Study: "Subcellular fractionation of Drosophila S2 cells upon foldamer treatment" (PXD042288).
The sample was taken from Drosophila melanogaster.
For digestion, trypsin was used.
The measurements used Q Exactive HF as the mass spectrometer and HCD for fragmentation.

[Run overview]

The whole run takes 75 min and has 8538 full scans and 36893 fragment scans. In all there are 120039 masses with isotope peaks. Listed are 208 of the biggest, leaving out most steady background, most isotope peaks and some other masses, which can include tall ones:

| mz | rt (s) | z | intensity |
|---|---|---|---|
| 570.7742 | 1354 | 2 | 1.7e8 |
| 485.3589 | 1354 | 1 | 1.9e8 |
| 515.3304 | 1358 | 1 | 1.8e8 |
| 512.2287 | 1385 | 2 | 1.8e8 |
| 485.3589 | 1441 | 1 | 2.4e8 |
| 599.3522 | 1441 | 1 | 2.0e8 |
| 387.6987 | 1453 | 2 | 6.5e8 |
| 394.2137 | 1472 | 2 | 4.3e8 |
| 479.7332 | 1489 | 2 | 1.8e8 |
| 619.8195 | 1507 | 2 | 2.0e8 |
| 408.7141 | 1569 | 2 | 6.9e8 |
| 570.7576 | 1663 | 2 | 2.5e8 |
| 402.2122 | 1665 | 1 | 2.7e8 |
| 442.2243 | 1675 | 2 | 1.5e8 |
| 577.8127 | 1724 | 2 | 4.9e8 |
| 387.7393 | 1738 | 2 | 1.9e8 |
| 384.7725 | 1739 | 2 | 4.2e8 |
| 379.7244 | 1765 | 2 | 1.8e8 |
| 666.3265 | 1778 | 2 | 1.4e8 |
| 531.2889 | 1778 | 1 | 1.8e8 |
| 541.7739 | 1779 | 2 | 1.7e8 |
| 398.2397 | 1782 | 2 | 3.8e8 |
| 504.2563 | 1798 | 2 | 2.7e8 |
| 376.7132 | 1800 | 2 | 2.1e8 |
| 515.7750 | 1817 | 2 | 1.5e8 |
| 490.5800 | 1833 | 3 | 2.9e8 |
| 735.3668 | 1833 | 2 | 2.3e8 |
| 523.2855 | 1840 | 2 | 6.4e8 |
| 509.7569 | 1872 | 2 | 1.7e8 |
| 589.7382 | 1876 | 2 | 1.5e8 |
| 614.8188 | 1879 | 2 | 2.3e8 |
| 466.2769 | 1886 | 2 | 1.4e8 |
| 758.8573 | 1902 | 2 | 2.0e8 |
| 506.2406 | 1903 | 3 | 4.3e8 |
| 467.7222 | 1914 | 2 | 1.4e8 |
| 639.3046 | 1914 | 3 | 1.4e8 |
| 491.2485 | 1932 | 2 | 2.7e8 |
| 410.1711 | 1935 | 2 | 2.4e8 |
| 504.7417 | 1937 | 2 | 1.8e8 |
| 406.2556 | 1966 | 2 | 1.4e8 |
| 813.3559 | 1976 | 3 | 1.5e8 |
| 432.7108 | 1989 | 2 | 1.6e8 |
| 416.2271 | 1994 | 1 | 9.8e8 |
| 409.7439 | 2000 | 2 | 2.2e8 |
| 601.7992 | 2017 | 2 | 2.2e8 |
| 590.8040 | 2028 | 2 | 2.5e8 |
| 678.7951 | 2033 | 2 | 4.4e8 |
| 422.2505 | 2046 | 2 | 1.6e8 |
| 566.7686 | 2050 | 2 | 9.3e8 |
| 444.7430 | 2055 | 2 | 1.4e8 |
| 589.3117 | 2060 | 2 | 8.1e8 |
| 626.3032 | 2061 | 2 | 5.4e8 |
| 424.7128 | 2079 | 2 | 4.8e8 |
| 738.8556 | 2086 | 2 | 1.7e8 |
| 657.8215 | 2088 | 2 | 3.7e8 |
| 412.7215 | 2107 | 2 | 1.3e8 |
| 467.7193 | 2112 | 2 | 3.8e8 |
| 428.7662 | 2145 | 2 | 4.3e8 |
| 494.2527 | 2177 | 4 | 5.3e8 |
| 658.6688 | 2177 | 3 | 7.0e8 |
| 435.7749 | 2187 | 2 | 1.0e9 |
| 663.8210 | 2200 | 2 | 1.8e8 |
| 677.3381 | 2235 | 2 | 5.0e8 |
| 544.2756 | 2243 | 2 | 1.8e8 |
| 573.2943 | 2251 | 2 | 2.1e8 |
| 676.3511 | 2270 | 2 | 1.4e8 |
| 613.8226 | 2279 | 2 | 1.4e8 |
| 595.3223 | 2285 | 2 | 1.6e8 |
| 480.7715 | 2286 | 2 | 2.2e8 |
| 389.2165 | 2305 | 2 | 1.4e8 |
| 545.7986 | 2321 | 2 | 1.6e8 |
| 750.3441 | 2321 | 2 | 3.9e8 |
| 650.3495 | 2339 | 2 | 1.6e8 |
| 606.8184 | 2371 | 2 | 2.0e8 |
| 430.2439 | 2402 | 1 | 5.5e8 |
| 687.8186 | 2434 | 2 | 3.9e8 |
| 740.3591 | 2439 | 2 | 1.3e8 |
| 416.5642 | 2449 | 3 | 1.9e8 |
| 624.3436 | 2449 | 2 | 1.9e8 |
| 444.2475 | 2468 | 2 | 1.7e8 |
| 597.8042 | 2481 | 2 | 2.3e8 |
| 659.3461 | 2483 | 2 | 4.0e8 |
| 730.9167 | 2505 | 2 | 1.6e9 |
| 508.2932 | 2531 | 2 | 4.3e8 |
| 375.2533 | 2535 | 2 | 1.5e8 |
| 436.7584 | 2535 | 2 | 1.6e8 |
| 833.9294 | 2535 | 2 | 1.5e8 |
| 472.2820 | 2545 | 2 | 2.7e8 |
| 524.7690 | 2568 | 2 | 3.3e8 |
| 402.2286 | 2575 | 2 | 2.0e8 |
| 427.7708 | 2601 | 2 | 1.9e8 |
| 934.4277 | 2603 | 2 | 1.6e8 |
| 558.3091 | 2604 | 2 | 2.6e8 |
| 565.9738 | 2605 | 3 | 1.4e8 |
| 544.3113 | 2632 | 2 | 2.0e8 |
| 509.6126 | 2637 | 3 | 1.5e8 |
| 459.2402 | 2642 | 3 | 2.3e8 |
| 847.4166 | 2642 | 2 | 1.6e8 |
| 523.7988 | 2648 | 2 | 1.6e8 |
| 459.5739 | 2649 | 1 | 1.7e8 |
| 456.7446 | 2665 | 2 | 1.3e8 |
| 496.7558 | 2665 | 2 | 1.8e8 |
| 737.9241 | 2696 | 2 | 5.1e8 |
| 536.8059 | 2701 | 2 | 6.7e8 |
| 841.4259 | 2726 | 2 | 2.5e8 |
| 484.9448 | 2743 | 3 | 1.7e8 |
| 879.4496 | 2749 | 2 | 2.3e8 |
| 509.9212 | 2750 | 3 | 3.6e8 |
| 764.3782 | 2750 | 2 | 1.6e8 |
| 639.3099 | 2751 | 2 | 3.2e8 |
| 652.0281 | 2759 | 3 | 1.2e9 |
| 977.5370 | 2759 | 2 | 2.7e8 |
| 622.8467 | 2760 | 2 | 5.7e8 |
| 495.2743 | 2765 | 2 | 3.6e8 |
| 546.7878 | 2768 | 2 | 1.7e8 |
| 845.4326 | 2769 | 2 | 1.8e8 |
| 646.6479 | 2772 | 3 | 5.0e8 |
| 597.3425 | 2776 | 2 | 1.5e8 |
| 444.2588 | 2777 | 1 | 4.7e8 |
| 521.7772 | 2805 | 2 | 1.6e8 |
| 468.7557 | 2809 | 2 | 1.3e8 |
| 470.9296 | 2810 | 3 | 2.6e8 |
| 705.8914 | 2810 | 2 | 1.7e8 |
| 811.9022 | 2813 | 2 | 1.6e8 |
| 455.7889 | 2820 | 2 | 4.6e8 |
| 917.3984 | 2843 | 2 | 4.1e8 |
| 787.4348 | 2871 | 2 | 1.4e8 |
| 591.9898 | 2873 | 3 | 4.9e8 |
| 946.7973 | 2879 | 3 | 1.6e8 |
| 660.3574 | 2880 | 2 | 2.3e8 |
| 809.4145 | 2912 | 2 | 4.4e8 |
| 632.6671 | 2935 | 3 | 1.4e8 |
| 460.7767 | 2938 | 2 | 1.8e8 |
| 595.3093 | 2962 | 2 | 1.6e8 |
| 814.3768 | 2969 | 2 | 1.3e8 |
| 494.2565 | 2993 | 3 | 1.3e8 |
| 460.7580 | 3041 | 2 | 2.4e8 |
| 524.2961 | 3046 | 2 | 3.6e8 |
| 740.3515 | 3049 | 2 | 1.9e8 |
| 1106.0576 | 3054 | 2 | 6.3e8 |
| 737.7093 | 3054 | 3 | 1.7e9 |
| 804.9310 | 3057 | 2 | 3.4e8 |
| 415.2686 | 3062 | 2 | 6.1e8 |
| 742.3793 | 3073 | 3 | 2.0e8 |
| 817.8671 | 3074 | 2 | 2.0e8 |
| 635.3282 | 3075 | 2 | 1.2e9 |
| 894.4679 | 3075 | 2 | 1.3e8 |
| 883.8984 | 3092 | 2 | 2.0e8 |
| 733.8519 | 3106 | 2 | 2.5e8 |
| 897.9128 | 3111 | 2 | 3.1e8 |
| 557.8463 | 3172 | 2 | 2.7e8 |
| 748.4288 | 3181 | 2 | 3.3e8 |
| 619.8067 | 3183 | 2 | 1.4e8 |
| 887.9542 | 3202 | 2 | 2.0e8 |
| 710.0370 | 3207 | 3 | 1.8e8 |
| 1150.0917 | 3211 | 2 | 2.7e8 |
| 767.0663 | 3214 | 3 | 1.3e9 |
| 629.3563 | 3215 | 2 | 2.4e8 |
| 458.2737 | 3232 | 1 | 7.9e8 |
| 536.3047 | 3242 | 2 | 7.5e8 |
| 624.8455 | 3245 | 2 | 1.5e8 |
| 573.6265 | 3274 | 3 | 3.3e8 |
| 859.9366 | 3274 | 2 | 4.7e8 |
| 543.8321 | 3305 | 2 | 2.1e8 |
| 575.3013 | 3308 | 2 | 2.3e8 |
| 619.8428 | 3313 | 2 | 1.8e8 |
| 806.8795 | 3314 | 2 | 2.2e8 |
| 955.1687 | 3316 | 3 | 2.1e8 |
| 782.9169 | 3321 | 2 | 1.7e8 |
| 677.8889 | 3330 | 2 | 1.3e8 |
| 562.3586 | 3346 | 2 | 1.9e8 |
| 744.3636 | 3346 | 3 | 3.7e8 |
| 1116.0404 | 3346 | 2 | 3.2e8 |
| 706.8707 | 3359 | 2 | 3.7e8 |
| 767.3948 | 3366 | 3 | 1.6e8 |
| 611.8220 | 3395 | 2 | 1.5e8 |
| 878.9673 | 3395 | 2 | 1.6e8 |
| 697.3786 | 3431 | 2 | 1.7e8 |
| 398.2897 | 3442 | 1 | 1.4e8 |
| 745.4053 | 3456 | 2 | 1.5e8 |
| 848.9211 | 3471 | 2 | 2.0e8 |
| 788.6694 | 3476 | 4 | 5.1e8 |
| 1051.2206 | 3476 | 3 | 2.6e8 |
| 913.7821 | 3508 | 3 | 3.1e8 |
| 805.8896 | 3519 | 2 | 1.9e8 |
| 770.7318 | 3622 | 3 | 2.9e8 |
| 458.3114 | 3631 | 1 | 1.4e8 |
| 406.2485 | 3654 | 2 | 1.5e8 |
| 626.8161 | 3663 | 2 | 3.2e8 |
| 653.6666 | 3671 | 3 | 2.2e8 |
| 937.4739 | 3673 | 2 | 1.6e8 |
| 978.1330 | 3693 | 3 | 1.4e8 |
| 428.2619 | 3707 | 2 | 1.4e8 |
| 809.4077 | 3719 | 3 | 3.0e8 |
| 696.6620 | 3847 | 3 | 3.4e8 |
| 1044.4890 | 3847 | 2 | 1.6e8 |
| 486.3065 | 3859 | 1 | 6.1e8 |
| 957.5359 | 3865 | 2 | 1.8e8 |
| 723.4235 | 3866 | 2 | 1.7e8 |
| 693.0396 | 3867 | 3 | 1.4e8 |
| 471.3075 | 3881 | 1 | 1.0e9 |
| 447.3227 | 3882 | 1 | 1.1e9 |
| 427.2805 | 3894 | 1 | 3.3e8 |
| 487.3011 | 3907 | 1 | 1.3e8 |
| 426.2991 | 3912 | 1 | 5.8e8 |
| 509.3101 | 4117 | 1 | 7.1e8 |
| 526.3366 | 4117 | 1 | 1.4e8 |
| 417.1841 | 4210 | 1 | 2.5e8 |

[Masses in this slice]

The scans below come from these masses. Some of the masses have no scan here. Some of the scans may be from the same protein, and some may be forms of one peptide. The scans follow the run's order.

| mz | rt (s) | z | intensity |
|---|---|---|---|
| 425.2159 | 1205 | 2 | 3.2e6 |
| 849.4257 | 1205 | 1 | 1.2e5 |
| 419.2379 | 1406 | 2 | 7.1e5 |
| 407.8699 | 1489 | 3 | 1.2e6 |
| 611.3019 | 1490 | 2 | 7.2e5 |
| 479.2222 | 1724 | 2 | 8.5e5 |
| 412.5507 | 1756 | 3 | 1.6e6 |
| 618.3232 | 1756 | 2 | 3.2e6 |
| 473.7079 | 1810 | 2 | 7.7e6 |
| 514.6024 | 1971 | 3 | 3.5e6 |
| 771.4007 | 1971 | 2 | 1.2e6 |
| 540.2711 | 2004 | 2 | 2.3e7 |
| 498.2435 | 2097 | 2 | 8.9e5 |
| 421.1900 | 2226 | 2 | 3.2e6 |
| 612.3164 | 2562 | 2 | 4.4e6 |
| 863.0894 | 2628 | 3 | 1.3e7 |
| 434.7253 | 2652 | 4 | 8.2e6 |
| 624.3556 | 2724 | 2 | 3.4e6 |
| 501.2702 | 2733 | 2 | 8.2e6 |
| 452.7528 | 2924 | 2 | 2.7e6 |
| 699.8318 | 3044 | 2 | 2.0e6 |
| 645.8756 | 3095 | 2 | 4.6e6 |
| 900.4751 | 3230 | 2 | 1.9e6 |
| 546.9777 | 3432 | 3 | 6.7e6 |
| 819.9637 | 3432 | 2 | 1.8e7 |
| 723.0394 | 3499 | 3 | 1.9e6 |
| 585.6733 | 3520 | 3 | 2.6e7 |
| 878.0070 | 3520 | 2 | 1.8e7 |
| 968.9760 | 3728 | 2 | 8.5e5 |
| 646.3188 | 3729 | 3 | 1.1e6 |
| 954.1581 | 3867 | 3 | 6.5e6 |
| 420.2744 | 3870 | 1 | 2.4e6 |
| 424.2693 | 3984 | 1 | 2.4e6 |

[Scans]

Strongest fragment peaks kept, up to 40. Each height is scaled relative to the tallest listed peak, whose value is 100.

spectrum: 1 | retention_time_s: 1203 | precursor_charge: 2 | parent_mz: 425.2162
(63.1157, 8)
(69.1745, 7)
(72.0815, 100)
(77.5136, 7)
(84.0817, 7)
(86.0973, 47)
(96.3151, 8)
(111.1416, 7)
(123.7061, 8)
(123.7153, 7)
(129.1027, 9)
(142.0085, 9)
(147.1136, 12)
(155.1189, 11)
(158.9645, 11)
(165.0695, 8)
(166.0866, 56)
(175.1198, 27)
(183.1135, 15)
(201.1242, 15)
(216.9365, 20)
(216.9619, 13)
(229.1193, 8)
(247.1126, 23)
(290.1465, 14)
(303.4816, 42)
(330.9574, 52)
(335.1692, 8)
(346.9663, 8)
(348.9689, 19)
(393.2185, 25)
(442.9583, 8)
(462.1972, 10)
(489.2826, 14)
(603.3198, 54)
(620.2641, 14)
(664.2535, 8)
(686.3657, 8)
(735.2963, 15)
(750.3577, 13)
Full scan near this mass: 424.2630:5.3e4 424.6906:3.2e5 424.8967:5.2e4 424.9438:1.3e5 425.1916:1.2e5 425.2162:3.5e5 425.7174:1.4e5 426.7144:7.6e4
Candidates, best first:
1) VM(ox)NTNVR - secure, 99%
Protein: RE01652p (Dmel\CG12171, Q9VNF3)
Ions assigned: 72.0815 = immonium V, 175.1198 = y1+, 183.1135 = b2-CH4SO+, 247.1126 = b2+, 393.2185 = precursor-CH4SO++, 462.1972 = b4+, 489.2826 = y4+, 603.3198 = y5+, 750.3577 = y6+

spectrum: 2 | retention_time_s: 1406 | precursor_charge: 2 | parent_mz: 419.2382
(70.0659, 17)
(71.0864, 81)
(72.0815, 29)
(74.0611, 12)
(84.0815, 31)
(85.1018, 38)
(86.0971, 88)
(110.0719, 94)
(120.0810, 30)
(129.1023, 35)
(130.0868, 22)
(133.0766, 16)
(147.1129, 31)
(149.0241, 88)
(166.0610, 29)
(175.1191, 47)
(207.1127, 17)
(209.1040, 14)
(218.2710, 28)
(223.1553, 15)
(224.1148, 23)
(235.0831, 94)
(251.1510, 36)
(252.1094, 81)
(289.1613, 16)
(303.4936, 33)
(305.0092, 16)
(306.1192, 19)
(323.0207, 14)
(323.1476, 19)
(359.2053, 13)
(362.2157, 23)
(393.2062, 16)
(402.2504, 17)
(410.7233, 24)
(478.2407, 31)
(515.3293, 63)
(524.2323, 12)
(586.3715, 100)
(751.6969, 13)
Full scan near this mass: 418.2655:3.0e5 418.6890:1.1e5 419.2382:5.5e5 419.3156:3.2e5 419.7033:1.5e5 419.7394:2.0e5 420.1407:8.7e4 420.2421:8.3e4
Candidates, best first:
1) NHALINR - secure, 99%
Protein: GMP synthase (glutamine-hydrolyzing) (bur, Q9VIE7)
Ions assigned: 86.0971 = immonium L/I, 110.0719 = immonium H, 175.1191 = y1+, 209.1040 = int(HA), 224.1148 = a2+, 235.0831 = b2-NH3+, 252.1094 = b2+, 289.1613 = y2+, 306.1192 = b3-NH3+, 323.1476 = b3+, 362.2157 = y6++, 402.2504 = y3+, 410.7233 = precursor-NH3++, 515.3293 = y4+, 586.3715 = y5+

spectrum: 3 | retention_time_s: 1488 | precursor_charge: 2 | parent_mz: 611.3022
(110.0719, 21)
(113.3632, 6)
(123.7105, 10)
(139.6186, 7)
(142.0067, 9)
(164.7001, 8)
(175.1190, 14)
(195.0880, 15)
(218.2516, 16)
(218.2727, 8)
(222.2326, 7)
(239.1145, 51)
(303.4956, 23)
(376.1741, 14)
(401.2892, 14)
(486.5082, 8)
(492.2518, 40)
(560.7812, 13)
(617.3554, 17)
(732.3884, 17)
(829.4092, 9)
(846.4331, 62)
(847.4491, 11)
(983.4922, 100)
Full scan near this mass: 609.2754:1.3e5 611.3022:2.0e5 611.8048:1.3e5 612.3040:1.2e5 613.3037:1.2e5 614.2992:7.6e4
Candidates, best first:
1) THHNDTDLIR - secure, 99%
Protein: GMP synthase (glutamine-hydrolyzing) (bur, Q9VIE7)
Ions assigned: 110.0719 = immonium H, 175.1190 = y1+, 239.1145 = b2+, 376.1741 = b3+, 401.2892 = y3+, 492.2518 = y8++, 560.7812 = y9++, 617.3554 = y5+, 732.3884 = y6+, 829.4092 = y7-NH3+, 846.4331 = y7+, 983.4922 = y8+

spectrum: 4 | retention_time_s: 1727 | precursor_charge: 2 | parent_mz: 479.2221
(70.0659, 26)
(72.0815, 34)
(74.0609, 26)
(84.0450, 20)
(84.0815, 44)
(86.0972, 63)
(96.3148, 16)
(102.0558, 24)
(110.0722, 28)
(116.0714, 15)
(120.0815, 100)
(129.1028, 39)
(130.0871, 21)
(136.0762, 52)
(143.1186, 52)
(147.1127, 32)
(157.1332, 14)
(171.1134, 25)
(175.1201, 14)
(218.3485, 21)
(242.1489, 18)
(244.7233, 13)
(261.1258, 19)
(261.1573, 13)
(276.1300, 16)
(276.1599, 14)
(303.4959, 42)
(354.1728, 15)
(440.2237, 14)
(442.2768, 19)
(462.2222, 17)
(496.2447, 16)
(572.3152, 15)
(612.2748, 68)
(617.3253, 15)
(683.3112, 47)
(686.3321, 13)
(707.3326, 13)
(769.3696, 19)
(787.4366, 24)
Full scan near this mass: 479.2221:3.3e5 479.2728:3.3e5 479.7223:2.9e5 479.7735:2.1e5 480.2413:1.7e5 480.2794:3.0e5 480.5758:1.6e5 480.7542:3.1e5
Candidates, best first:
1) STDVM(ox)FGGK - probable, 90%
Protein: Adenosylhomocysteinase-like 1 (AhcyL1, Q9VZX9)
Ions assigned: 72.0815 = immonium V, 74.0609 = immonium T, 84.0815 = immonium K-NH3, 120.0815 = immonium F, 129.1028 = y1-H2O+, 130.0871 = y1-NH3+, 147.1127 = y1+, 261.1573 = y3+, 769.3696 = y7+

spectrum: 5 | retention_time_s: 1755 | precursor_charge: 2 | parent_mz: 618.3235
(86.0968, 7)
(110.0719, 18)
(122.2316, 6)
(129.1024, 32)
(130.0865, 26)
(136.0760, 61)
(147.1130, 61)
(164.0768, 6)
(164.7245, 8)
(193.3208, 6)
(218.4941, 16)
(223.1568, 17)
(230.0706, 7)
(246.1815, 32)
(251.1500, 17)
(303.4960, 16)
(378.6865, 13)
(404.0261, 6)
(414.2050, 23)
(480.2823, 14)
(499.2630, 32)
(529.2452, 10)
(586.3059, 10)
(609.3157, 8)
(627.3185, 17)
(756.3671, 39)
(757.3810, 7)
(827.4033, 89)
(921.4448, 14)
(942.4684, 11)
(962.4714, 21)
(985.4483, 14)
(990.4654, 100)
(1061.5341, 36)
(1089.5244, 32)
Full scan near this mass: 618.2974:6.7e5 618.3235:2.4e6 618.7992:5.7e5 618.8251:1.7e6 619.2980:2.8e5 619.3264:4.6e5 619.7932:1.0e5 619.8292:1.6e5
Candidates, best first:
1) RGGLDQEAYVK - secure, 99%
Protein: RE01652p (Dmel\CG12171, Q9VNF3)
Ions assigned: 86.0968 = immonium L/I, 129.1024 = y1-H2O+, 130.0865 = y1-NH3+, 136.0760 = immonium Y, 147.1130 = y1+, 246.1815 = y2+, 378.6865 = b7++, 414.2050 = b8++, 480.2823 = y4+, 499.2630 = b5+, 627.3185 = b6+, 756.3671 = b7+, 827.4033 = b8+, 962.4714 = a9+, 990.4654 = b9+, 1061.5341 = y10-H2O+, 1089.5244 = b10+

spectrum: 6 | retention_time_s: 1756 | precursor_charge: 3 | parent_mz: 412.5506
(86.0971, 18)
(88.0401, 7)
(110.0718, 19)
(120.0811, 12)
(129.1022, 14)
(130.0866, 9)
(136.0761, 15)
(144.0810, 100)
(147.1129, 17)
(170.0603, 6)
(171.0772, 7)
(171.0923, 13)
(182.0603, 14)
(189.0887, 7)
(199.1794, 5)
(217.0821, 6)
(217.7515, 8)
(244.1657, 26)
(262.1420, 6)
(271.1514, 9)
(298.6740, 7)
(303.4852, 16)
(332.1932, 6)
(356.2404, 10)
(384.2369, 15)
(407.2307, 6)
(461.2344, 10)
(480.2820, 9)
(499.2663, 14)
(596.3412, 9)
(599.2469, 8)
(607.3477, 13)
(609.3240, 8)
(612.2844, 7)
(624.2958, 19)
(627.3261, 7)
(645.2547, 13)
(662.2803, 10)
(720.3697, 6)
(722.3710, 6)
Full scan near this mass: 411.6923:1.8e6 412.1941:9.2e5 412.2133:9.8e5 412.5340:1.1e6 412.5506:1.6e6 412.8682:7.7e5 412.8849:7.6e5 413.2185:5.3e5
Same neutral mass as scan 5, in a different charge state and at about the same time. Shared peaks include that scan's b5+, b6+, y1+ and y4+.
Candidates, best first:
1) RGGLDQEAYVK - secure, 99%
Protein: RE01652p (Dmel\CG12171, Q9VNF3)
Ions assigned: 86.0971 = immonium L/I, 88.0401 = immonium D, 129.1022 = y1-H2O+, 130.0866 = y1-NH3+, 136.0761 = immonium Y, 147.1129 = y1+, 271.1514 = b3+, 356.2404 = a4+, 384.2369 = b4+, 480.2820 = y4+, 499.2663 = b5+, 609.3240 = y5+, 627.3261 = b6+

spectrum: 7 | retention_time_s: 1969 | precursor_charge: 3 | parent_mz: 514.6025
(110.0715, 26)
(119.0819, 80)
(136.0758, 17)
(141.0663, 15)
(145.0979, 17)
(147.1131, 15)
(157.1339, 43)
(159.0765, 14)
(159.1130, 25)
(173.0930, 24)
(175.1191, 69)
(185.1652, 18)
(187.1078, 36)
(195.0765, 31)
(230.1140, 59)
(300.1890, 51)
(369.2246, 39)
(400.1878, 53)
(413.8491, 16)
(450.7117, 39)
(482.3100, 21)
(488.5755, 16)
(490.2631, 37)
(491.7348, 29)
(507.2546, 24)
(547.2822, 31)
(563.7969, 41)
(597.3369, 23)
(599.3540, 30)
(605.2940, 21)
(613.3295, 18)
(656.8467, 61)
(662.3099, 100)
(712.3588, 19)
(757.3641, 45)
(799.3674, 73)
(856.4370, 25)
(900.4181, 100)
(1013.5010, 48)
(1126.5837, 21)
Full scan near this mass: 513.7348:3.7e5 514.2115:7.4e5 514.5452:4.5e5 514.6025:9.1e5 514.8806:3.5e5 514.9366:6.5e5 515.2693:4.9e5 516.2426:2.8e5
Candidates, best first:
1) TQSVLLTHGDSVER - secure, 99%
Protein: GMP synthase (glutamine-hydrolyzing) (bur, Q9VIE7)
Ions assigned: 110.0715 = immonium H, 159.1130 = int(SV-CO), 175.1191 = y1+, 187.1078 = int(SV), 230.1140 = b2+, 400.1878 = y7++, 450.7117 = y8++, 490.2631 = y4+, 507.2546 = y9++, 563.7969 = y10++, 605.2940 = y5+, 613.3295 = y11++, 656.8467 = y12++, 662.3099 = y6+, 712.3588 = y13-NH3++, 799.3674 = y7+, 900.4181 = y8+, 1013.5010 = y9+, 1126.5837 = y10+

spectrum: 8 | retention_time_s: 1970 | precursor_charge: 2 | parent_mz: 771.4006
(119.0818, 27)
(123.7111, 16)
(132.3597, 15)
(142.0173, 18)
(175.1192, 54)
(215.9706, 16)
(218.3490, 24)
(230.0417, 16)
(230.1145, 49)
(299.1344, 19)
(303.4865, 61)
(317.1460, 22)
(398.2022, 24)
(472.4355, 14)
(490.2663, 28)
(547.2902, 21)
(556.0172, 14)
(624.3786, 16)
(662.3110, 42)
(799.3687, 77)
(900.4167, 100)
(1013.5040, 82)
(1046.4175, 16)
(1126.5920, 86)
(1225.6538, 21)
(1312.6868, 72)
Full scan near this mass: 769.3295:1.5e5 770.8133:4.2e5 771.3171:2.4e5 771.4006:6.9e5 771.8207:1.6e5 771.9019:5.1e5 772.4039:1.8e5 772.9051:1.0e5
The same neutral mass as scan 7, at another charge and at about the same time. Shared peaks include that scan's b2+, y1+, y4+, y6+, y7+, y8+, y9+ and y10+.
Candidates, best first:
1) TQSVLLTHGDSVER - secure, 99%
Protein: GMP synthase (glutamine-hydrolyzing) (bur, Q9VIE7)
Ions assigned: 175.1192 = y1+, 230.1145 = b2+, 299.1344 = b3-H2O+, 317.1460 = b3+, 398.2022 = b4-H2O+, 490.2663 = y4+, 624.3786 = b6-H2O+, 662.3110 = y6+, 799.3687 = y7+, 900.4167 = y8+, 1013.5040 = y9+, 1126.5920 = y10+, 1225.6538 = y11+, 1312.6868 = y12+

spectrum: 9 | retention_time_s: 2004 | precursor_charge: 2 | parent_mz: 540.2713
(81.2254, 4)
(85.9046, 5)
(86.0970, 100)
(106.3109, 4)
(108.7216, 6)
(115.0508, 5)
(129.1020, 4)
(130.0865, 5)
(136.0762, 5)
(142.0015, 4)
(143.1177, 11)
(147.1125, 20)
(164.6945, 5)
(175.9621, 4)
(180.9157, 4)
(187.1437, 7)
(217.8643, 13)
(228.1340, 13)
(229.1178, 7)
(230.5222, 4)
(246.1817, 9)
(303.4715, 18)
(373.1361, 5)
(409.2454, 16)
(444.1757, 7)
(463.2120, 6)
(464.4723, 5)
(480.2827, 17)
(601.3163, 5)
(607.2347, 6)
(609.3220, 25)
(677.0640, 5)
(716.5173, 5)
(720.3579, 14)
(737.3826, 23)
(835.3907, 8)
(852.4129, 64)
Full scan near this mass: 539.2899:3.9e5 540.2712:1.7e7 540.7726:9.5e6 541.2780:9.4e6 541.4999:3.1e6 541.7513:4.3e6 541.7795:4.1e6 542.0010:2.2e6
Relative to scan 6, the neutral mass is about 156.10 Da lighter. Recurring here: that scan's y1+, y4+ and y5+. Shifted by that mass: scan 6's b3+ to 115.0508 (b2+ here), b4+ to 228.1340 (b3+ here).
Candidates, best first:
1) GGLDQEAYVK - secure, 99%
Protein: RE01652p (Dmel\CG12171, Q9VNF3)
Ions assigned: 86.0970 = immonium L/I, 115.0508 = b2+, 129.1020 = y1-H2O+, 130.0865 = y1-NH3+, 136.0762 = immonium Y, 147.1125 = y1+, 228.1340 = b3+, 229.1178 = int(LD), 246.1817 = y2+, 373.1361 = int(DQE), 409.2454 = y3+, 444.1757 = int(DQEA), 480.2827 = y4+, 609.3220 = y5+, 720.3579 = y6-NH3+, 737.3826 = y6+, 835.3907 = y7-NH3+, 852.4129 = y7+

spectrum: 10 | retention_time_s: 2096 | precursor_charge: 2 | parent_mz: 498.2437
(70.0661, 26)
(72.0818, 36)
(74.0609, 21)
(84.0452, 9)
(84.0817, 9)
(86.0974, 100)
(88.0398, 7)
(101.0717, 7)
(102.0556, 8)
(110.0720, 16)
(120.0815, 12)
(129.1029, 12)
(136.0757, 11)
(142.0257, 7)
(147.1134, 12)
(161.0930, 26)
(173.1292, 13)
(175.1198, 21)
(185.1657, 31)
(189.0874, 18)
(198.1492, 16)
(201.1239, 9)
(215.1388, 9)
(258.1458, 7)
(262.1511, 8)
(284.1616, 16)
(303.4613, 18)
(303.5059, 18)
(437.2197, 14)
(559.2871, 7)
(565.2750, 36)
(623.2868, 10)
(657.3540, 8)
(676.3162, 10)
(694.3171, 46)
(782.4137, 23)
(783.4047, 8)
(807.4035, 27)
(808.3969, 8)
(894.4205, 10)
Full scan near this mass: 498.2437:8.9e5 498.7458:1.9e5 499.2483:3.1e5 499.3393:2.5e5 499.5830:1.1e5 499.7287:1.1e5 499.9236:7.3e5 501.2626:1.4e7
Candidates, best first:
1) TSLEQFDR - secure, 99%
Protein: RE01652p (Dmel\CG12171, Q9VNF3)
Ions assigned: 74.0609 = a1+, 84.0452 = immonium E-H2O, 86.0974 = immonium L/I, 88.0398 = immonium D, 101.0717 = immonium Q, 102.0556 = immonium E, 120.0815 = immonium F, 161.0930 = a2+, 173.1292 = int(SL-CO), 175.1198 = y1+, 189.0874 = b2+, 201.1239 = int(SL), 284.1616 = b3-H2O+, 437.2197 = y3+, 565.2750 = y4+, 694.3171 = y5+, 807.4035 = y6+

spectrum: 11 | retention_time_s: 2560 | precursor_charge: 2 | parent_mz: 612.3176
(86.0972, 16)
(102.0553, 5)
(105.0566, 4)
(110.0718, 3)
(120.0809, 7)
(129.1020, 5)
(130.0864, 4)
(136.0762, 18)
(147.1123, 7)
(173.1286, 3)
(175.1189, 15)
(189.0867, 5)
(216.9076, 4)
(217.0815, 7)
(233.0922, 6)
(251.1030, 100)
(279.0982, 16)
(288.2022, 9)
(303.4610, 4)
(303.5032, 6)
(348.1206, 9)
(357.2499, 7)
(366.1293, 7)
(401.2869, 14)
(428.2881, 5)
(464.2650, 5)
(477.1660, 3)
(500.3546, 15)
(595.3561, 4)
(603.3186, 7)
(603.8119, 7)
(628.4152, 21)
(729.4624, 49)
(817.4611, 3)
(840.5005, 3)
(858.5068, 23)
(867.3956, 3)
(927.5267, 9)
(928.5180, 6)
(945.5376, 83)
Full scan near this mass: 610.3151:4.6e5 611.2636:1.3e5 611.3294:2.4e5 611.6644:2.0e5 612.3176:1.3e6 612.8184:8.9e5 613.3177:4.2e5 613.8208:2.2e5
Candidates, best first:
1) DYSETQVIIR - secure, 99%
Protein: GMP synthase (glutamine-hydrolyzing) (bur, Q9VIE7)
Ions assigned: 86.0972 = immonium L/I, 102.0553 = immonium E, 136.0762 = immonium Y, 175.1189 = y1+, 189.0867 = int(SE-CO), 217.0815 = int(SE), 251.1030 = a2+, 279.0982 = b2+, 288.2022 = y2+, 348.1206 = b3-H2O+, 366.1293 = b3+, 401.2869 = y3+, 464.2650 = y8-H2O++, 477.1660 = b4-H2O+, 500.3546 = y4+, 628.4152 = y5+, 729.4624 = y6+, 840.5005 = y7-H2O+, 858.5068 = y7+, 927.5267 = y8-H2O+, 928.5180 = y8-NH3+, 945.5376 = y8+

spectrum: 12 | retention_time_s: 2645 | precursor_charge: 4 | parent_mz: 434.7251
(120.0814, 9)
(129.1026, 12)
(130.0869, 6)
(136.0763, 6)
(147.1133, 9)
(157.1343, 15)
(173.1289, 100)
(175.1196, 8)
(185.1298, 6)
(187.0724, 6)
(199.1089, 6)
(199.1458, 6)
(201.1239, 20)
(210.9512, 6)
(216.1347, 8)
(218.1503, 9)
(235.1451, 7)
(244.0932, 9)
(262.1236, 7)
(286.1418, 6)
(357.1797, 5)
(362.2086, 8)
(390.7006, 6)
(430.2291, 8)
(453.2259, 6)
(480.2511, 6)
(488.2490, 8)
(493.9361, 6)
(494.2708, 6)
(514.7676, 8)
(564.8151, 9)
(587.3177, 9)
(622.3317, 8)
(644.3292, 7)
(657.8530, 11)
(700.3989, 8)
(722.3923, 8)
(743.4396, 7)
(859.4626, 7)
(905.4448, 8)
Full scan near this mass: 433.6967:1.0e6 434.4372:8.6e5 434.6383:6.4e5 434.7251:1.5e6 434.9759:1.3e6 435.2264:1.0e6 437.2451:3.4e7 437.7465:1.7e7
Candidates, best first: no reliable match

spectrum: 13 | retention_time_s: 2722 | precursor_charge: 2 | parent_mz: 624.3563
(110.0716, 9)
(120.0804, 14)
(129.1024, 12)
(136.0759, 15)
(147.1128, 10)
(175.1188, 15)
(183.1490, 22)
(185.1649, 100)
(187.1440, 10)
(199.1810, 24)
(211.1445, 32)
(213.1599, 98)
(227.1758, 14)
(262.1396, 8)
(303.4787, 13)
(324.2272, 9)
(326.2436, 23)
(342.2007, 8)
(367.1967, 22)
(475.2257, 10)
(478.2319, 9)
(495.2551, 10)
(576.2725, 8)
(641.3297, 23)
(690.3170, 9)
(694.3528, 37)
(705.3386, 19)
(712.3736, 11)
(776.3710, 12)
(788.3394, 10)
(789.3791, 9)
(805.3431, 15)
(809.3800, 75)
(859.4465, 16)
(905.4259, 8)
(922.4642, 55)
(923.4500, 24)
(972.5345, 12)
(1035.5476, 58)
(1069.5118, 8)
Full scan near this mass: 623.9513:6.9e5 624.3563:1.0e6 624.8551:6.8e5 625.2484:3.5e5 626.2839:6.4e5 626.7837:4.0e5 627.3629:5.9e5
Candidates, best first:
1) IVILDAGAQYGK - secure, 99%
Protein: GMP synthase (glutamine-hydrolyzing) (bur, Q9VIE7)
Ions assigned: 129.1024 = y1-H2O+, 136.0759 = immonium Y, 147.1128 = y1+, 185.1649 = a2+, 199.1810 = int(IL-CO), 213.1599 = b2+, 227.1758 = int(IL), 326.2436 = b3+, 342.2007 = int(ILD), 367.1967 = y3+, 478.2319 = y4-NH3+, 495.2551 = y4+, 694.3528 = y7+, 809.3800 = y8+, 922.4642 = y9+, 1035.5476 = y10+

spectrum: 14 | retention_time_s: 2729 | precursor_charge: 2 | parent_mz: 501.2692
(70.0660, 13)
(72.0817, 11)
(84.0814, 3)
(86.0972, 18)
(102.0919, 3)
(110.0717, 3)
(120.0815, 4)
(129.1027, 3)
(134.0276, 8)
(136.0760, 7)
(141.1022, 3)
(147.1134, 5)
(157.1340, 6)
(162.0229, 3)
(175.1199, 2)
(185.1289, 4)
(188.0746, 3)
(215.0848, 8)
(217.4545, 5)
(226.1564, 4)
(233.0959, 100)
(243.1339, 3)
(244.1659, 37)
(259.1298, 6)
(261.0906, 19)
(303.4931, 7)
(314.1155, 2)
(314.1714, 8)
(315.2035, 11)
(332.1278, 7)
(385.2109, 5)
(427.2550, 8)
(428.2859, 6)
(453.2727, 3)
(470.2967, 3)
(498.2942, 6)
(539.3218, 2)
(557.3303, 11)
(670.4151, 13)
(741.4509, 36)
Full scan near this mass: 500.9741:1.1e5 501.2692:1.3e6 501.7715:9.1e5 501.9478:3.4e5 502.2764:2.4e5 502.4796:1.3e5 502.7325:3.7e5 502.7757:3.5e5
Candidates, best first:
1) C[+58.0055]VALELAPK - probable, 90%
Protein: RE01652p (Dmel\CG12171, Q9VNF3)
Ions assigned: 70.0660 = immonium P, 72.0817 = immonium V, 84.0814 = immonium K-NH3, 86.0972 = immonium L/I, 129.1027 = y1-H2O+, 134.0276 = a1+, 147.1134 = y1+, 157.1340 = int(AL-CO), 185.1289 = int(AL), 226.1564 = y2-H2O+, 233.0959 = a2+, 243.1339 = int(LE), 244.1659 = y2+, 261.0906 = b2+, 314.1155 = b3-H2O+, 314.1714 = int(ALE), 315.2035 = y3+, 332.1278 = b3+, 427.2550 = int(ALEL), 428.2859 = y4+, 539.3218 = y5-H2O+, 557.3303 = y5+, 670.4151 = y6+, 741.4509 = y7+

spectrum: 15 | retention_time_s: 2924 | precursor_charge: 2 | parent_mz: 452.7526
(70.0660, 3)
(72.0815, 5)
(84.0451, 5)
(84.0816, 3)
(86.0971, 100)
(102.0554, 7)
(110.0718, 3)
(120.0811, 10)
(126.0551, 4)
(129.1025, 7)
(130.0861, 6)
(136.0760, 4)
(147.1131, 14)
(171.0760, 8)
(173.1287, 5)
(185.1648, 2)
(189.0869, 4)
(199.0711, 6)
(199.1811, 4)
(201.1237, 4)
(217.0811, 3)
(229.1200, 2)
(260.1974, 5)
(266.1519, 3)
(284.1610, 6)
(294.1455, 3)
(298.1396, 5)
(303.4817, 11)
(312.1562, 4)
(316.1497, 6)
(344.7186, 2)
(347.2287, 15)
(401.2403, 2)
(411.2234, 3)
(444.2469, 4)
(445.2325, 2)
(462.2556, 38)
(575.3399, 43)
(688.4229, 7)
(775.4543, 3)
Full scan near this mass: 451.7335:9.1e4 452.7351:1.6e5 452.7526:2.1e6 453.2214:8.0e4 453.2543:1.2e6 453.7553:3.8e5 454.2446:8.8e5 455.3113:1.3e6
Candidates, best first:
1) ESILDSLK - secure, 99%
Protein: Adenosylhomocysteinase-like 1 (AhcyL1, Q9VZX9)
Ions assigned: 84.0451 = immonium E-H2O, 84.0816 = immonium K-NH3, 86.0971 = immonium L/I, 102.0554 = a1+, 129.1025 = y1-H2O+, 130.0861 = y1-NH3+, 147.1131 = y1+, 173.1287 = int(SI-CO), 189.0869 = a2+, 199.0711 = b2-H2O+, 201.1237 = int(SI), 217.0811 = b2+, 229.1200 = int(LD), 260.1974 = y2+, 298.1396 = int(LDS-H2O), 312.1562 = b3-H2O+, 316.1497 = int(LDS), 344.7186 = y6++, 347.2287 = y3+, 444.2469 = y4-H2O+, 445.2325 = y4-NH3+, 462.2556 = y4+, 575.3399 = y5+, 688.4229 = y6+, 775.4543 = y7+

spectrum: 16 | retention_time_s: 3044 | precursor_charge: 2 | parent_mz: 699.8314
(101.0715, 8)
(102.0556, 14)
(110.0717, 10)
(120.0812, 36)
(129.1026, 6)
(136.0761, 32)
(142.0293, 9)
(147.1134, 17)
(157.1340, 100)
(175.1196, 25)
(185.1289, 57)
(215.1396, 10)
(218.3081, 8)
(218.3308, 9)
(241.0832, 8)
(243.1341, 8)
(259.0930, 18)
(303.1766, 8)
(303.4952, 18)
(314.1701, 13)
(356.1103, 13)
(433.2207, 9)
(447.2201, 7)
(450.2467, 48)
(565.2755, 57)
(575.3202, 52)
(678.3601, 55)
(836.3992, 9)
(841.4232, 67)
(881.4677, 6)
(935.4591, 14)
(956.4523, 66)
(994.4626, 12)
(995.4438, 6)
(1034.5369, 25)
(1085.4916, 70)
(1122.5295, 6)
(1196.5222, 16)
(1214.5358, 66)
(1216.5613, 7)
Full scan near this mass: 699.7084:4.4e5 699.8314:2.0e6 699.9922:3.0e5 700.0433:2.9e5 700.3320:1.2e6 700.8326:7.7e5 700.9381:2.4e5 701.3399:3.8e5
Candidates, best first:
1) ALEEDYLDFQR - secure, 99%
Protein: Septin-2 (Septin2, P54359)
Ions assigned: 101.0715 = immonium Q, 102.0556 = immonium E, 120.0812 = immonium F, 136.0761 = immonium Y, 157.1340 = a2+, 175.1196 = y1+, 185.1289 = b2+, 215.1396 = int(LE-CO), 241.0832 = int(EE-H2O), 243.1341 = int(LE), 259.0930 = int(EE), 303.1766 = y2+, 314.1701 = b3+, 433.2207 = y3-NH3+, 450.2467 = y3+, 565.2755 = y4+, 678.3601 = y5+, 841.4232 = y6+, 956.4523 = y7+, 1085.4916 = y8+, 1196.5222 = y9-H2O+, 1214.5358 = y9+

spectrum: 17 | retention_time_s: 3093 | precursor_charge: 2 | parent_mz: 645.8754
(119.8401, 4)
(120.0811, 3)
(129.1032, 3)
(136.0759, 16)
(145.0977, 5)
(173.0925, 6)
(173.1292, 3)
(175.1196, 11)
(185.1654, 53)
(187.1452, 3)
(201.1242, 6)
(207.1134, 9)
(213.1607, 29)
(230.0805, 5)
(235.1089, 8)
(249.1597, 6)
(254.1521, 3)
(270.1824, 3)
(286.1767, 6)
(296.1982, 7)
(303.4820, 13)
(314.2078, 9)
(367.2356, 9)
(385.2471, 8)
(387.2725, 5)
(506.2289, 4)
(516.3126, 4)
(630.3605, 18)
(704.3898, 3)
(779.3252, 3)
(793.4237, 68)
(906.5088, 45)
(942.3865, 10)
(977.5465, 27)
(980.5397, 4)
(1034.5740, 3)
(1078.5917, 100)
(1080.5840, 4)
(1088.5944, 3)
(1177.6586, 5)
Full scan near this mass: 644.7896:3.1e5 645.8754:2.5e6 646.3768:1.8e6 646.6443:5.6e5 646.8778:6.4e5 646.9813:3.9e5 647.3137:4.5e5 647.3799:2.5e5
Candidates, best first:
1) IVTAIYNEVLR - secure, 99%
Protein: GMP synthase (glutamine-hydrolyzing) (bur, Q9VIE7)
Ions assigned: 136.0759 = immonium Y, 145.0977 = int(TA-CO), 173.0925 = int(TA), 173.1292 = int(VT-CO), 175.1196 = y1+, 185.1654 = a2+, 201.1242 = int(VT), 213.1607 = b2+, 286.1767 = int(TAI), 296.1982 = b3-H2O+, 314.2078 = b3+, 367.2356 = b4-H2O+, 385.2471 = b4+, 387.2725 = y3+, 506.2289 = int(YNEV), 516.3126 = y4+, 630.3605 = y5+, 793.4237 = y6+, 906.5088 = y7+, 977.5465 = y8+, 1078.5917 = y9+, 1177.6586 = y10+

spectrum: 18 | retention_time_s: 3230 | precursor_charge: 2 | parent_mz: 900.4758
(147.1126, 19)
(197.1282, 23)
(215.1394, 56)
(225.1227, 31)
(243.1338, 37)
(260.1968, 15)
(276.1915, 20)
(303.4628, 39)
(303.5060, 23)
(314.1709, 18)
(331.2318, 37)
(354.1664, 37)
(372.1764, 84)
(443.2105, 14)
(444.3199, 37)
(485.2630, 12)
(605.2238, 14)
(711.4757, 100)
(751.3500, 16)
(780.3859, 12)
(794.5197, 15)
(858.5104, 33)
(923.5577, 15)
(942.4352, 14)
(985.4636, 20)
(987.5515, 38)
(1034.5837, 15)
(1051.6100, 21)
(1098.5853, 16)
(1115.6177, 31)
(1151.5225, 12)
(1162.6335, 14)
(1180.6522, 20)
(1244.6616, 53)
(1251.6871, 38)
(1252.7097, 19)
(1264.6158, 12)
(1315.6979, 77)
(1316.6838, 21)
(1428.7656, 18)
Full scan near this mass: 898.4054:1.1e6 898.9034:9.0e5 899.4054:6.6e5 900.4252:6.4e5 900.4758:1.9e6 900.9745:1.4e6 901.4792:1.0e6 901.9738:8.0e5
Candidates, best first:
1) EIEIAEQEM(ox)PGIIALK - secure, 99%
Protein: Adenosylhomocysteinase-like 1 (AhcyL1, Q9VZX9)
Ions assigned: 147.1126 = y1+, 215.1394 = a2+, 225.1227 = b2-H2O+, 243.1338 = b2+, 260.1968 = y2+, 314.1709 = int(EIA), 331.2318 = y3+, 354.1664 = b3-H2O+, 372.1764 = b3+, 443.2105 = int(EIAE), 444.3199 = y4+, 485.2630 = b4+, 711.4757 = y7+, 858.5104 = y8+, 923.5577 = y9-CH4SO+, 942.4352 = b8+, 987.5515 = y9+, 1051.6100 = y10-CH4SO+, 1098.5853 = y10-NH3+, 1115.6177 = y10+, 1180.6522 = y11-CH4SO+, 1244.6616 = y11+, 1251.6871 = y12-CH4SO+, 1315.6979 = y12+, 1428.7656 = y13+

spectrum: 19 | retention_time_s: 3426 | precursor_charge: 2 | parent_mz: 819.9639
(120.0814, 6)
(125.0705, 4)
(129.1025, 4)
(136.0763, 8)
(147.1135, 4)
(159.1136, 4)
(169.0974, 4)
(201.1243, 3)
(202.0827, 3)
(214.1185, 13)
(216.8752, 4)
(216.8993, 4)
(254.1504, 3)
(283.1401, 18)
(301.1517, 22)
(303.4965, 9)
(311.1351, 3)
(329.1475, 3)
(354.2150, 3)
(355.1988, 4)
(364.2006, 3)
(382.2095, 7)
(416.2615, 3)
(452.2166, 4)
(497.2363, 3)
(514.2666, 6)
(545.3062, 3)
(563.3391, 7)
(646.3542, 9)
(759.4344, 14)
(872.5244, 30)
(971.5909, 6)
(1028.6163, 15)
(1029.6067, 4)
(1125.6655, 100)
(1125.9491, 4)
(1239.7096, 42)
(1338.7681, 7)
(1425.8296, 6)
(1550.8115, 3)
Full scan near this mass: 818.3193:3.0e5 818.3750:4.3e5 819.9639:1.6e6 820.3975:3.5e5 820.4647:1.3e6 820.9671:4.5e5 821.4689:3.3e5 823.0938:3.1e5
Candidates, best first:
1) VNSVNPGVIITELQR - secure, 99%
Protein: RE01652p (Dmel\CG12171, Q9VNF3)
Ions assigned: 202.0827 = int(NS), 214.1185 = b2+, 254.1504 = int(PGV), 283.1401 = b3-H2O+, 301.1517 = b3+, 382.2095 = b4-H2O+, 416.2615 = y3+, 497.2363 = b5-NH3+, 514.2666 = b5+, 545.3062 = y4+, 563.3391 = y10++, 646.3542 = y5+, 759.4344 = y6+, 872.5244 = y7+, 971.5909 = y8+, 1028.6163 = y9+, 1125.6655 = y10+, 1239.7096 = y11+, 1338.7681 = y12+, 1425.8296 = y13+

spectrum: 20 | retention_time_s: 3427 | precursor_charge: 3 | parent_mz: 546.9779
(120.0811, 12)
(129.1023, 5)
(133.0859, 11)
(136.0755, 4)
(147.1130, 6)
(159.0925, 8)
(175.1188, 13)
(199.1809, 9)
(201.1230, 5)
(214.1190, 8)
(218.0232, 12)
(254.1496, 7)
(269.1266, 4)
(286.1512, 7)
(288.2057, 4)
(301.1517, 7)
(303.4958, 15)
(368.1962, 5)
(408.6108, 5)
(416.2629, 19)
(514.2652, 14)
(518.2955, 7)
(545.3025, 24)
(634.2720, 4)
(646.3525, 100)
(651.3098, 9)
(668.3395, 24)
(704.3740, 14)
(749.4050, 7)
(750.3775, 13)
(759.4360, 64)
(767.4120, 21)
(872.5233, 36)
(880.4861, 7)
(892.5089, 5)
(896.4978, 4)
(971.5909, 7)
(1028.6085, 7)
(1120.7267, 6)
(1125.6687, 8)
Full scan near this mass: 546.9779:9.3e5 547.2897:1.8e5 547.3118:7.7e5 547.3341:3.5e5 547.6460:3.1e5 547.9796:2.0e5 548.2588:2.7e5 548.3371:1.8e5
Same neutral mass as scan 19, at another charge and at about the same time. The peaks in common include scan 19's y3+, y4+, y5+, y6+, y7+, y8+, y9+ and y10+.
Candidates, best first:
1) VNSVNPGVIITELQR - secure, 99%
Protein: RE01652p (Dmel\CG12171, Q9VNF3)
Ions assigned: 175.1188 = y1+, 214.1190 = b2+, 254.1496 = int(PGV), 269.1266 = int(NPG), 286.1512 = y2-NH3+, 301.1517 = b3+, 368.1962 = int(VNPG), 416.2629 = y3+, 514.2652 = b5+, 545.3025 = y4+, 646.3525 = y5+, 651.3098 = b7-NH3+, 668.3395 = b7+, 749.4050 = b8-H2O+, 750.3775 = b8-NH3+, 759.4360 = y6+, 767.4120 = b8+, 872.5233 = y7+, 880.4861 = b9+, 971.5909 = y8+, 1028.6085 = y9+, 1125.6687 = y10+

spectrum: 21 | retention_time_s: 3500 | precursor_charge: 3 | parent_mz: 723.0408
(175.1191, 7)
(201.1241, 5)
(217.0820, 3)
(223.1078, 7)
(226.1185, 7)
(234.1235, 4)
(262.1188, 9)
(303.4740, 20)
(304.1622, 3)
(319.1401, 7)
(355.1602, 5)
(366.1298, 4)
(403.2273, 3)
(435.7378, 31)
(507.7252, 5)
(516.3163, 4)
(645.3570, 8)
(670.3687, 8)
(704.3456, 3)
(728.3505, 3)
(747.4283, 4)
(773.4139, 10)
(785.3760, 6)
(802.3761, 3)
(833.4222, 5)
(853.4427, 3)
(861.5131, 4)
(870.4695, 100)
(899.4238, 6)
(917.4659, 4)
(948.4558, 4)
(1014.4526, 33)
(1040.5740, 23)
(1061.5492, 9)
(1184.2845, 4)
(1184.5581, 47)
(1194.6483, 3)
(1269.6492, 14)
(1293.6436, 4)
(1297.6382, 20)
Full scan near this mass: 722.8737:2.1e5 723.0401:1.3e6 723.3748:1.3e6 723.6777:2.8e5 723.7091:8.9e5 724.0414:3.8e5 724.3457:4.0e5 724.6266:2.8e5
Candidates, best first:
1) DEVRDLGNDLGLPQELVER - secure, 99%
Protein: GMP synthase (glutamine-hydrolyzing) (bur, Q9VIE7)
Ions assigned: 175.1191 = y1+, 217.0820 = a2+, 226.1185 = int(PQ), 304.1622 = y2+, 355.1602 = int(PQE), 403.2273 = y3+, 435.7378 = y7++, 507.7252 = b9++, 516.3163 = y4+, 645.3570 = y5+, 728.3505 = b6+, 773.4139 = y6+, 785.3760 = b7+, 853.4427 = y7-NH3+, 870.4695 = y7+, 899.4238 = b8+, 1014.4526 = b9+, 1040.5740 = y9+, 1184.5581 = b11+, 1269.6492 = a12+, 1297.6382 = b12+

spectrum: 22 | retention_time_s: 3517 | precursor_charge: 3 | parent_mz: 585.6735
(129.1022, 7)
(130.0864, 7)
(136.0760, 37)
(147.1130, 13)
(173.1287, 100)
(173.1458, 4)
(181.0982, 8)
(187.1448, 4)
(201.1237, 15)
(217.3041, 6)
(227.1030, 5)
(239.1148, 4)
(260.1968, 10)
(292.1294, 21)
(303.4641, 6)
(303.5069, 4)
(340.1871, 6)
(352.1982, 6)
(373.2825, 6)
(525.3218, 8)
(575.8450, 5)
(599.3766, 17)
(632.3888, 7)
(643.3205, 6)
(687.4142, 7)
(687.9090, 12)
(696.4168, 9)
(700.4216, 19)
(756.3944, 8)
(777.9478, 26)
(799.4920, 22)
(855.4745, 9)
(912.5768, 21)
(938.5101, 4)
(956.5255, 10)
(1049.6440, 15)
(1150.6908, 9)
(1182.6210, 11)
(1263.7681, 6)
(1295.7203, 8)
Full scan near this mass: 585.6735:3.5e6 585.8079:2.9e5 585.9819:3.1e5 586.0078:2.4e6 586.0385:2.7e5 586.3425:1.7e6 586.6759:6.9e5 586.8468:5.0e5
Candidates, best first:
1) SLYQLTHLVTPELIK - secure, 99%
Protein: RE01652p (Dmel\CG12171, Q9VNF3)
Ions assigned: 129.1022 = y1-H2O+, 130.0864 = y1-NH3+, 136.0760 = immonium Y, 147.1130 = y1+, 173.1287 = a2+, 187.1448 = y3++, 201.1237 = b2+, 227.1030 = int(PE), 239.1148 = int(TH), 260.1968 = y2+, 292.1294 = int(YQ), 340.1871 = int(PEL), 352.1982 = int(LTH), 373.2825 = y3+, 525.3218 = y9++, 575.8450 = y10++, 599.3766 = y5+, 632.3888 = y11++, 687.4142 = y12-H2O++, 687.9090 = y12-NH3++, 696.4168 = y12++, 700.4216 = y6+, 777.9478 = y13++, 799.4920 = y7+, 912.5768 = y8+, 938.5101 = b8-H2O+, 956.5255 = b8+, 1049.6440 = y9+, 1150.6908 = y10+, 1263.7681 = y11+

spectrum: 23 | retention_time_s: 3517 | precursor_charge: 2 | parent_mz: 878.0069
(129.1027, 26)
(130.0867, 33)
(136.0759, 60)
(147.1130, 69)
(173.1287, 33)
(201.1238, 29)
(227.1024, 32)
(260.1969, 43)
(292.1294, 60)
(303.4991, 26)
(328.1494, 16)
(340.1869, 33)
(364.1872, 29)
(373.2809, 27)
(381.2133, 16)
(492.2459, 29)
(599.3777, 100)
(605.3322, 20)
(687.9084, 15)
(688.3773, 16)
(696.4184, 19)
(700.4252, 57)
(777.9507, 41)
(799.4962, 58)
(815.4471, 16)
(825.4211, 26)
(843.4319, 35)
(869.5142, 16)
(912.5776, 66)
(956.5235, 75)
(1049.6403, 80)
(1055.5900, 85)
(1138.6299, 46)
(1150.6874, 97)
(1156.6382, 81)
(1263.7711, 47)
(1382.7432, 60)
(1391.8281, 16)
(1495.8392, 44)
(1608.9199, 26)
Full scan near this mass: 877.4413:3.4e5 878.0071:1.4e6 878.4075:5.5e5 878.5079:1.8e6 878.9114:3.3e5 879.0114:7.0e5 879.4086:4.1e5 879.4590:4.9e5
The same neutral mass as scan 22, at another charge and at about the same time. Recurring here: scan 22's y6+, y7+, y8+, y9+, y10+, y11+, y12++ and y13++.
Candidates, best first:
1) SLYQLTHLVTPELIK - secure, 99%
Protein: RE01652p (Dmel\CG12171, Q9VNF3)
Ions assigned: 129.1027 = y1-H2O+, 130.0867 = y1-NH3+, 136.0759 = immonium Y, 147.1130 = y1+, 173.1287 = a2+, 201.1238 = b2+, 227.1024 = int(PE), 260.1969 = y2+, 292.1294 = int(YQ), 328.1494 = int(TPE), 340.1869 = int(PEL), 364.1872 = b3+, 373.2809 = y3+, 492.2459 = b4+, 599.3777 = y5+, 605.3322 = b5+, 687.9084 = y12-NH3++, 696.4184 = y12++, 700.4252 = y6+, 777.9507 = y13++, 799.4962 = y7+, 815.4471 = a7+, 825.4211 = b7-H2O+, 843.4319 = b7+, 912.5776 = y8+, 956.5235 = b8+, 1049.6403 = y9+, 1055.5900 = b9+, 1138.6299 = b10-H2O+, 1150.6874 = y10+, 1156.6382 = b10+, 1263.7711 = y11+, 1382.7432 = b12+, 1391.8281 = y12+

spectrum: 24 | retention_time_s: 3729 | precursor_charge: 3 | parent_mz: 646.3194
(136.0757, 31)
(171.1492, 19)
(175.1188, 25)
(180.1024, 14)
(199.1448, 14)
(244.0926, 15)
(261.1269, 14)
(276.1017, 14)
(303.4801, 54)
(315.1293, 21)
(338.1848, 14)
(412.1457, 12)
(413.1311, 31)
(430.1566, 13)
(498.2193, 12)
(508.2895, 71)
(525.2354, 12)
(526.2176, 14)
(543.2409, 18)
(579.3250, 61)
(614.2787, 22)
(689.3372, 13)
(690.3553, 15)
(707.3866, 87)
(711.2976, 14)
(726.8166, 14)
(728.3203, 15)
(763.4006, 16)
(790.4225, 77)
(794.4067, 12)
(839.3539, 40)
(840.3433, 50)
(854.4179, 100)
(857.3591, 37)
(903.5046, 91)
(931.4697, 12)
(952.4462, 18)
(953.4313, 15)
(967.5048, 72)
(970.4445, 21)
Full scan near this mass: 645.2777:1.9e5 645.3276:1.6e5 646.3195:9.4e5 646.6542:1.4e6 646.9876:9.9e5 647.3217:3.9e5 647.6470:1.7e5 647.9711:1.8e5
Candidates, best first:
1) QADDIANEIIM(ox)QAGLYR - secure, 99%
Protein: GMP synthase (glutamine-hydrolyzing) (bur, Q9VIE7)
Ions assigned: 136.0757 = immonium Y, 175.1188 = y1+, 244.0926 = int(NE), 261.1269 = int(IM(ox)), 276.1017 = int(M(ox)Q), 315.1293 = b3+, 338.1848 = y2+, 412.1457 = b4-H2O+, 413.1311 = b4-NH3+, 430.1566 = b4+, 508.2895 = y4+, 525.2354 = b5-H2O+, 526.2176 = b5-NH3+, 543.2409 = b5+, 579.3250 = y5+, 614.2787 = b6+, 689.3372 = y12-NH3++, 690.3553 = y6-NH3+, 707.3866 = y6+, 711.2976 = b7-NH3+, 728.3203 = b7+, 790.4225 = y7-CH4SO+, 839.3539 = b8-H2O+, 840.3433 = b8-NH3+, 854.4179 = y7+, 857.3591 = b8+, 903.5046 = y8-CH4SO+, 952.4462 = b9-H2O+, 967.5048 = y8+, 970.4445 = b9+

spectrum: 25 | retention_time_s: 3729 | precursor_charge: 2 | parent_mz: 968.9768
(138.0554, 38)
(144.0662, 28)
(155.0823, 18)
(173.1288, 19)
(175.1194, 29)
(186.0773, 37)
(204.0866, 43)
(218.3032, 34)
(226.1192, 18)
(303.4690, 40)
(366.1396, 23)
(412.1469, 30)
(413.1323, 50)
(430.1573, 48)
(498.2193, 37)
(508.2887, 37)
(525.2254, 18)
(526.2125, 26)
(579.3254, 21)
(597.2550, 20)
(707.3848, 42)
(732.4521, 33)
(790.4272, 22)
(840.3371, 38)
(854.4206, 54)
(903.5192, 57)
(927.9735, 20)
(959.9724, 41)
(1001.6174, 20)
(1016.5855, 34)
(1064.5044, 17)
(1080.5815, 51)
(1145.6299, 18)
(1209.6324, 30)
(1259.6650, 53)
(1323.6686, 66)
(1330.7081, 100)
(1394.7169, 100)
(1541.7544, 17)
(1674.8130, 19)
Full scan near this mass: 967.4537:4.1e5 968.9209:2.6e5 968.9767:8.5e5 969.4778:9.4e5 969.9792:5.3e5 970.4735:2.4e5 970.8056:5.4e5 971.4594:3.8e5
The same neutral mass as scan 24, at another charge and at about the same time. The peaks in common include that scan's b4+, y1+, y4+, y5+, y6+ and y7+.
Candidates, best first:
1) QADDIANEIIM(ox)QAGLYR - secure, 99%
Protein: GMP synthase (glutamine-hydrolyzing) (bur, Q9VIE7)
Ions assigned: 175.1194 = y1+, 412.1469 = b4-H2O+, 413.1323 = b4-NH3+, 430.1573 = b4+, 508.2887 = y4+, 526.2125 = b5-NH3+, 579.3254 = y5+, 597.2550 = b6-NH3+, 707.3848 = y6+, 790.4272 = y7-CH4SO+, 840.3371 = b8-NH3+, 854.4206 = y7+, 959.9724 = precursor-H2O++, 1016.5855 = y9-CH4SO+, 1080.5815 = y9+, 1145.6299 = y10-CH4SO+, 1209.6324 = y10+, 1323.6686 = y11+, 1330.7081 = y12-CH4SO+, 1394.7169 = y12+

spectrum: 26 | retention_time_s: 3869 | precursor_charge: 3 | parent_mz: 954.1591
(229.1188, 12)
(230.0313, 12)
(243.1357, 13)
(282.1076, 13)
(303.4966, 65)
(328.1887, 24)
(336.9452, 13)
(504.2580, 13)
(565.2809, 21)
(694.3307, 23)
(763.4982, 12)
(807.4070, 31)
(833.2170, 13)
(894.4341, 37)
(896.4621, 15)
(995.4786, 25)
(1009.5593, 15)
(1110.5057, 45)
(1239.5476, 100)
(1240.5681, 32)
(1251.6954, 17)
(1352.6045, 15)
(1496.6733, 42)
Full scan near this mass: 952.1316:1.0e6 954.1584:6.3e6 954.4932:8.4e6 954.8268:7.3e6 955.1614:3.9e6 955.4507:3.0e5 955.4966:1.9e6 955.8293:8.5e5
Candidates, best first:
1) IDVLVNNAGILELGSIEN(deam)TSLEQFDR - probable, 90%
Protein: RE01652p (Dmel\CG12171, Q9VNF3)
Ions assigned: 229.1188 = b2+, 243.1357 = int(LE), 328.1887 = b3+, 565.2809 = y4+, 807.4070 = y6+, 894.4341 = y7+, 995.4786 = y8+, 1009.5593 = b10+, 1110.5057 = y9+, 1239.5476 = y10+, 1251.6954 = b12+, 1496.6733 = y13+

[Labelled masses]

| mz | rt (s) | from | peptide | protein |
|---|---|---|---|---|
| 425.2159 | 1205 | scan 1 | VM(ox)NTNVR | RE01652p (Q9VNF3) |
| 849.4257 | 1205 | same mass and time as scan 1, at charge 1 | VM(ox)NTNVR | RE01652p (Q9VNF3) |
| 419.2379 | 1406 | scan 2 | NHALINR | bur |
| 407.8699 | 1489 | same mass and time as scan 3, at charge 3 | THHNDTDLIR | bur |
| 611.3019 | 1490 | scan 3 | THHNDTDLIR | bur |
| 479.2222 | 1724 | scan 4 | STDVM(ox)FGGK | AhcyL1 |
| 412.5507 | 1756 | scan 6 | RGGLDQEAYVK | RE01652p (Q9VNF3) |
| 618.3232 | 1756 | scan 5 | RGGLDQEAYVK | RE01652p (Q9VNF3) |
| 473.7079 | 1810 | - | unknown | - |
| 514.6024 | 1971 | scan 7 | TQSVLLTHGDSVER | bur |
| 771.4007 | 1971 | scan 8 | TQSVLLTHGDSVER | bur |
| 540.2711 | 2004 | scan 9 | GGLDQEAYVK | RE01652p (Q9VNF3) |
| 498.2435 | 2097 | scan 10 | TSLEQFDR | RE01652p (Q9VNF3) |
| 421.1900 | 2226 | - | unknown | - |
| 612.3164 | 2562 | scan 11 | DYSETQVIIR | bur |
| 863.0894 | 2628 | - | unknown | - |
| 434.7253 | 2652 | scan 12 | unknown | - |
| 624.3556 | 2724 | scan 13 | IVILDAGAQYGK | bur |
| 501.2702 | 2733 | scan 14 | C[+58.0055]VALELAPK | RE01652p (Q9VNF3) |
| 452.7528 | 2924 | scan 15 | ESILDSLK | AhcyL1 |
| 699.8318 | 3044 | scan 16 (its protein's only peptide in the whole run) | ALEEDYLDFQR | Septin2 (rests on one peptide) |
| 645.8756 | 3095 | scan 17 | IVTAIYNEVLR | bur |
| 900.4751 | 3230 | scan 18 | EIEIAEQEM(ox)PGIIALK | AhcyL1 |
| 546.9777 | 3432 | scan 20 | VNSVNPGVIITELQR | RE01652p (Q9VNF3) |
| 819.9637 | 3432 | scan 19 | VNSVNPGVIITELQR | RE01652p (Q9VNF3) |
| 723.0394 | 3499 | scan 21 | DEVRDLGNDLGLPQELVER | bur |
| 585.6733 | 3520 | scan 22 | SLYQLTHLVTPELIK | RE01652p (Q9VNF3) |
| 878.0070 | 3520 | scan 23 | SLYQLTHLVTPELIK | RE01652p (Q9VNF3) |
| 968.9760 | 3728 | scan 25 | QADDIANEIIM(ox)QAGLYR | bur |
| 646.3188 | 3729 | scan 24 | QADDIANEIIM(ox)QAGLYR | bur |
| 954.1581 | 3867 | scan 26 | IDVLVNNAGILELGSIEN(deam)TSLEQFDR | RE01652p (Q9VNF3) |
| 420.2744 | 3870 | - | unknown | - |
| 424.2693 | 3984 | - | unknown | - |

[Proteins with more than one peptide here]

- Scans 1, 5, 6, 9, 10, 14, 19, 20, 22, 23 and 26: 8 peptides of RE01652p (Dmel\CG12171, Q9VNF3). These scans cover residues 85-132, 168-176 and 180-205 of its 257 residues.
- Scans 2, 3, 7, 8, 11, 13, 17, 21, 24 and 25: 8 peptides of GMP synthase (glutamine-hydrolyzing) (bur, Q9VIE7). These scans cover residues 19-30, 137-150, 165-175, 379-388, 406-424, 447-456, 468-474 and 579-595 of its 683 residues.
- Scans 4, 15 and 18: 3 peptides of Adenosylhomocysteinase-like 1 (AhcyL1, Q9VZX9). These scans cover residues 110-125, 286-293 and 295-303 of its 521 residues.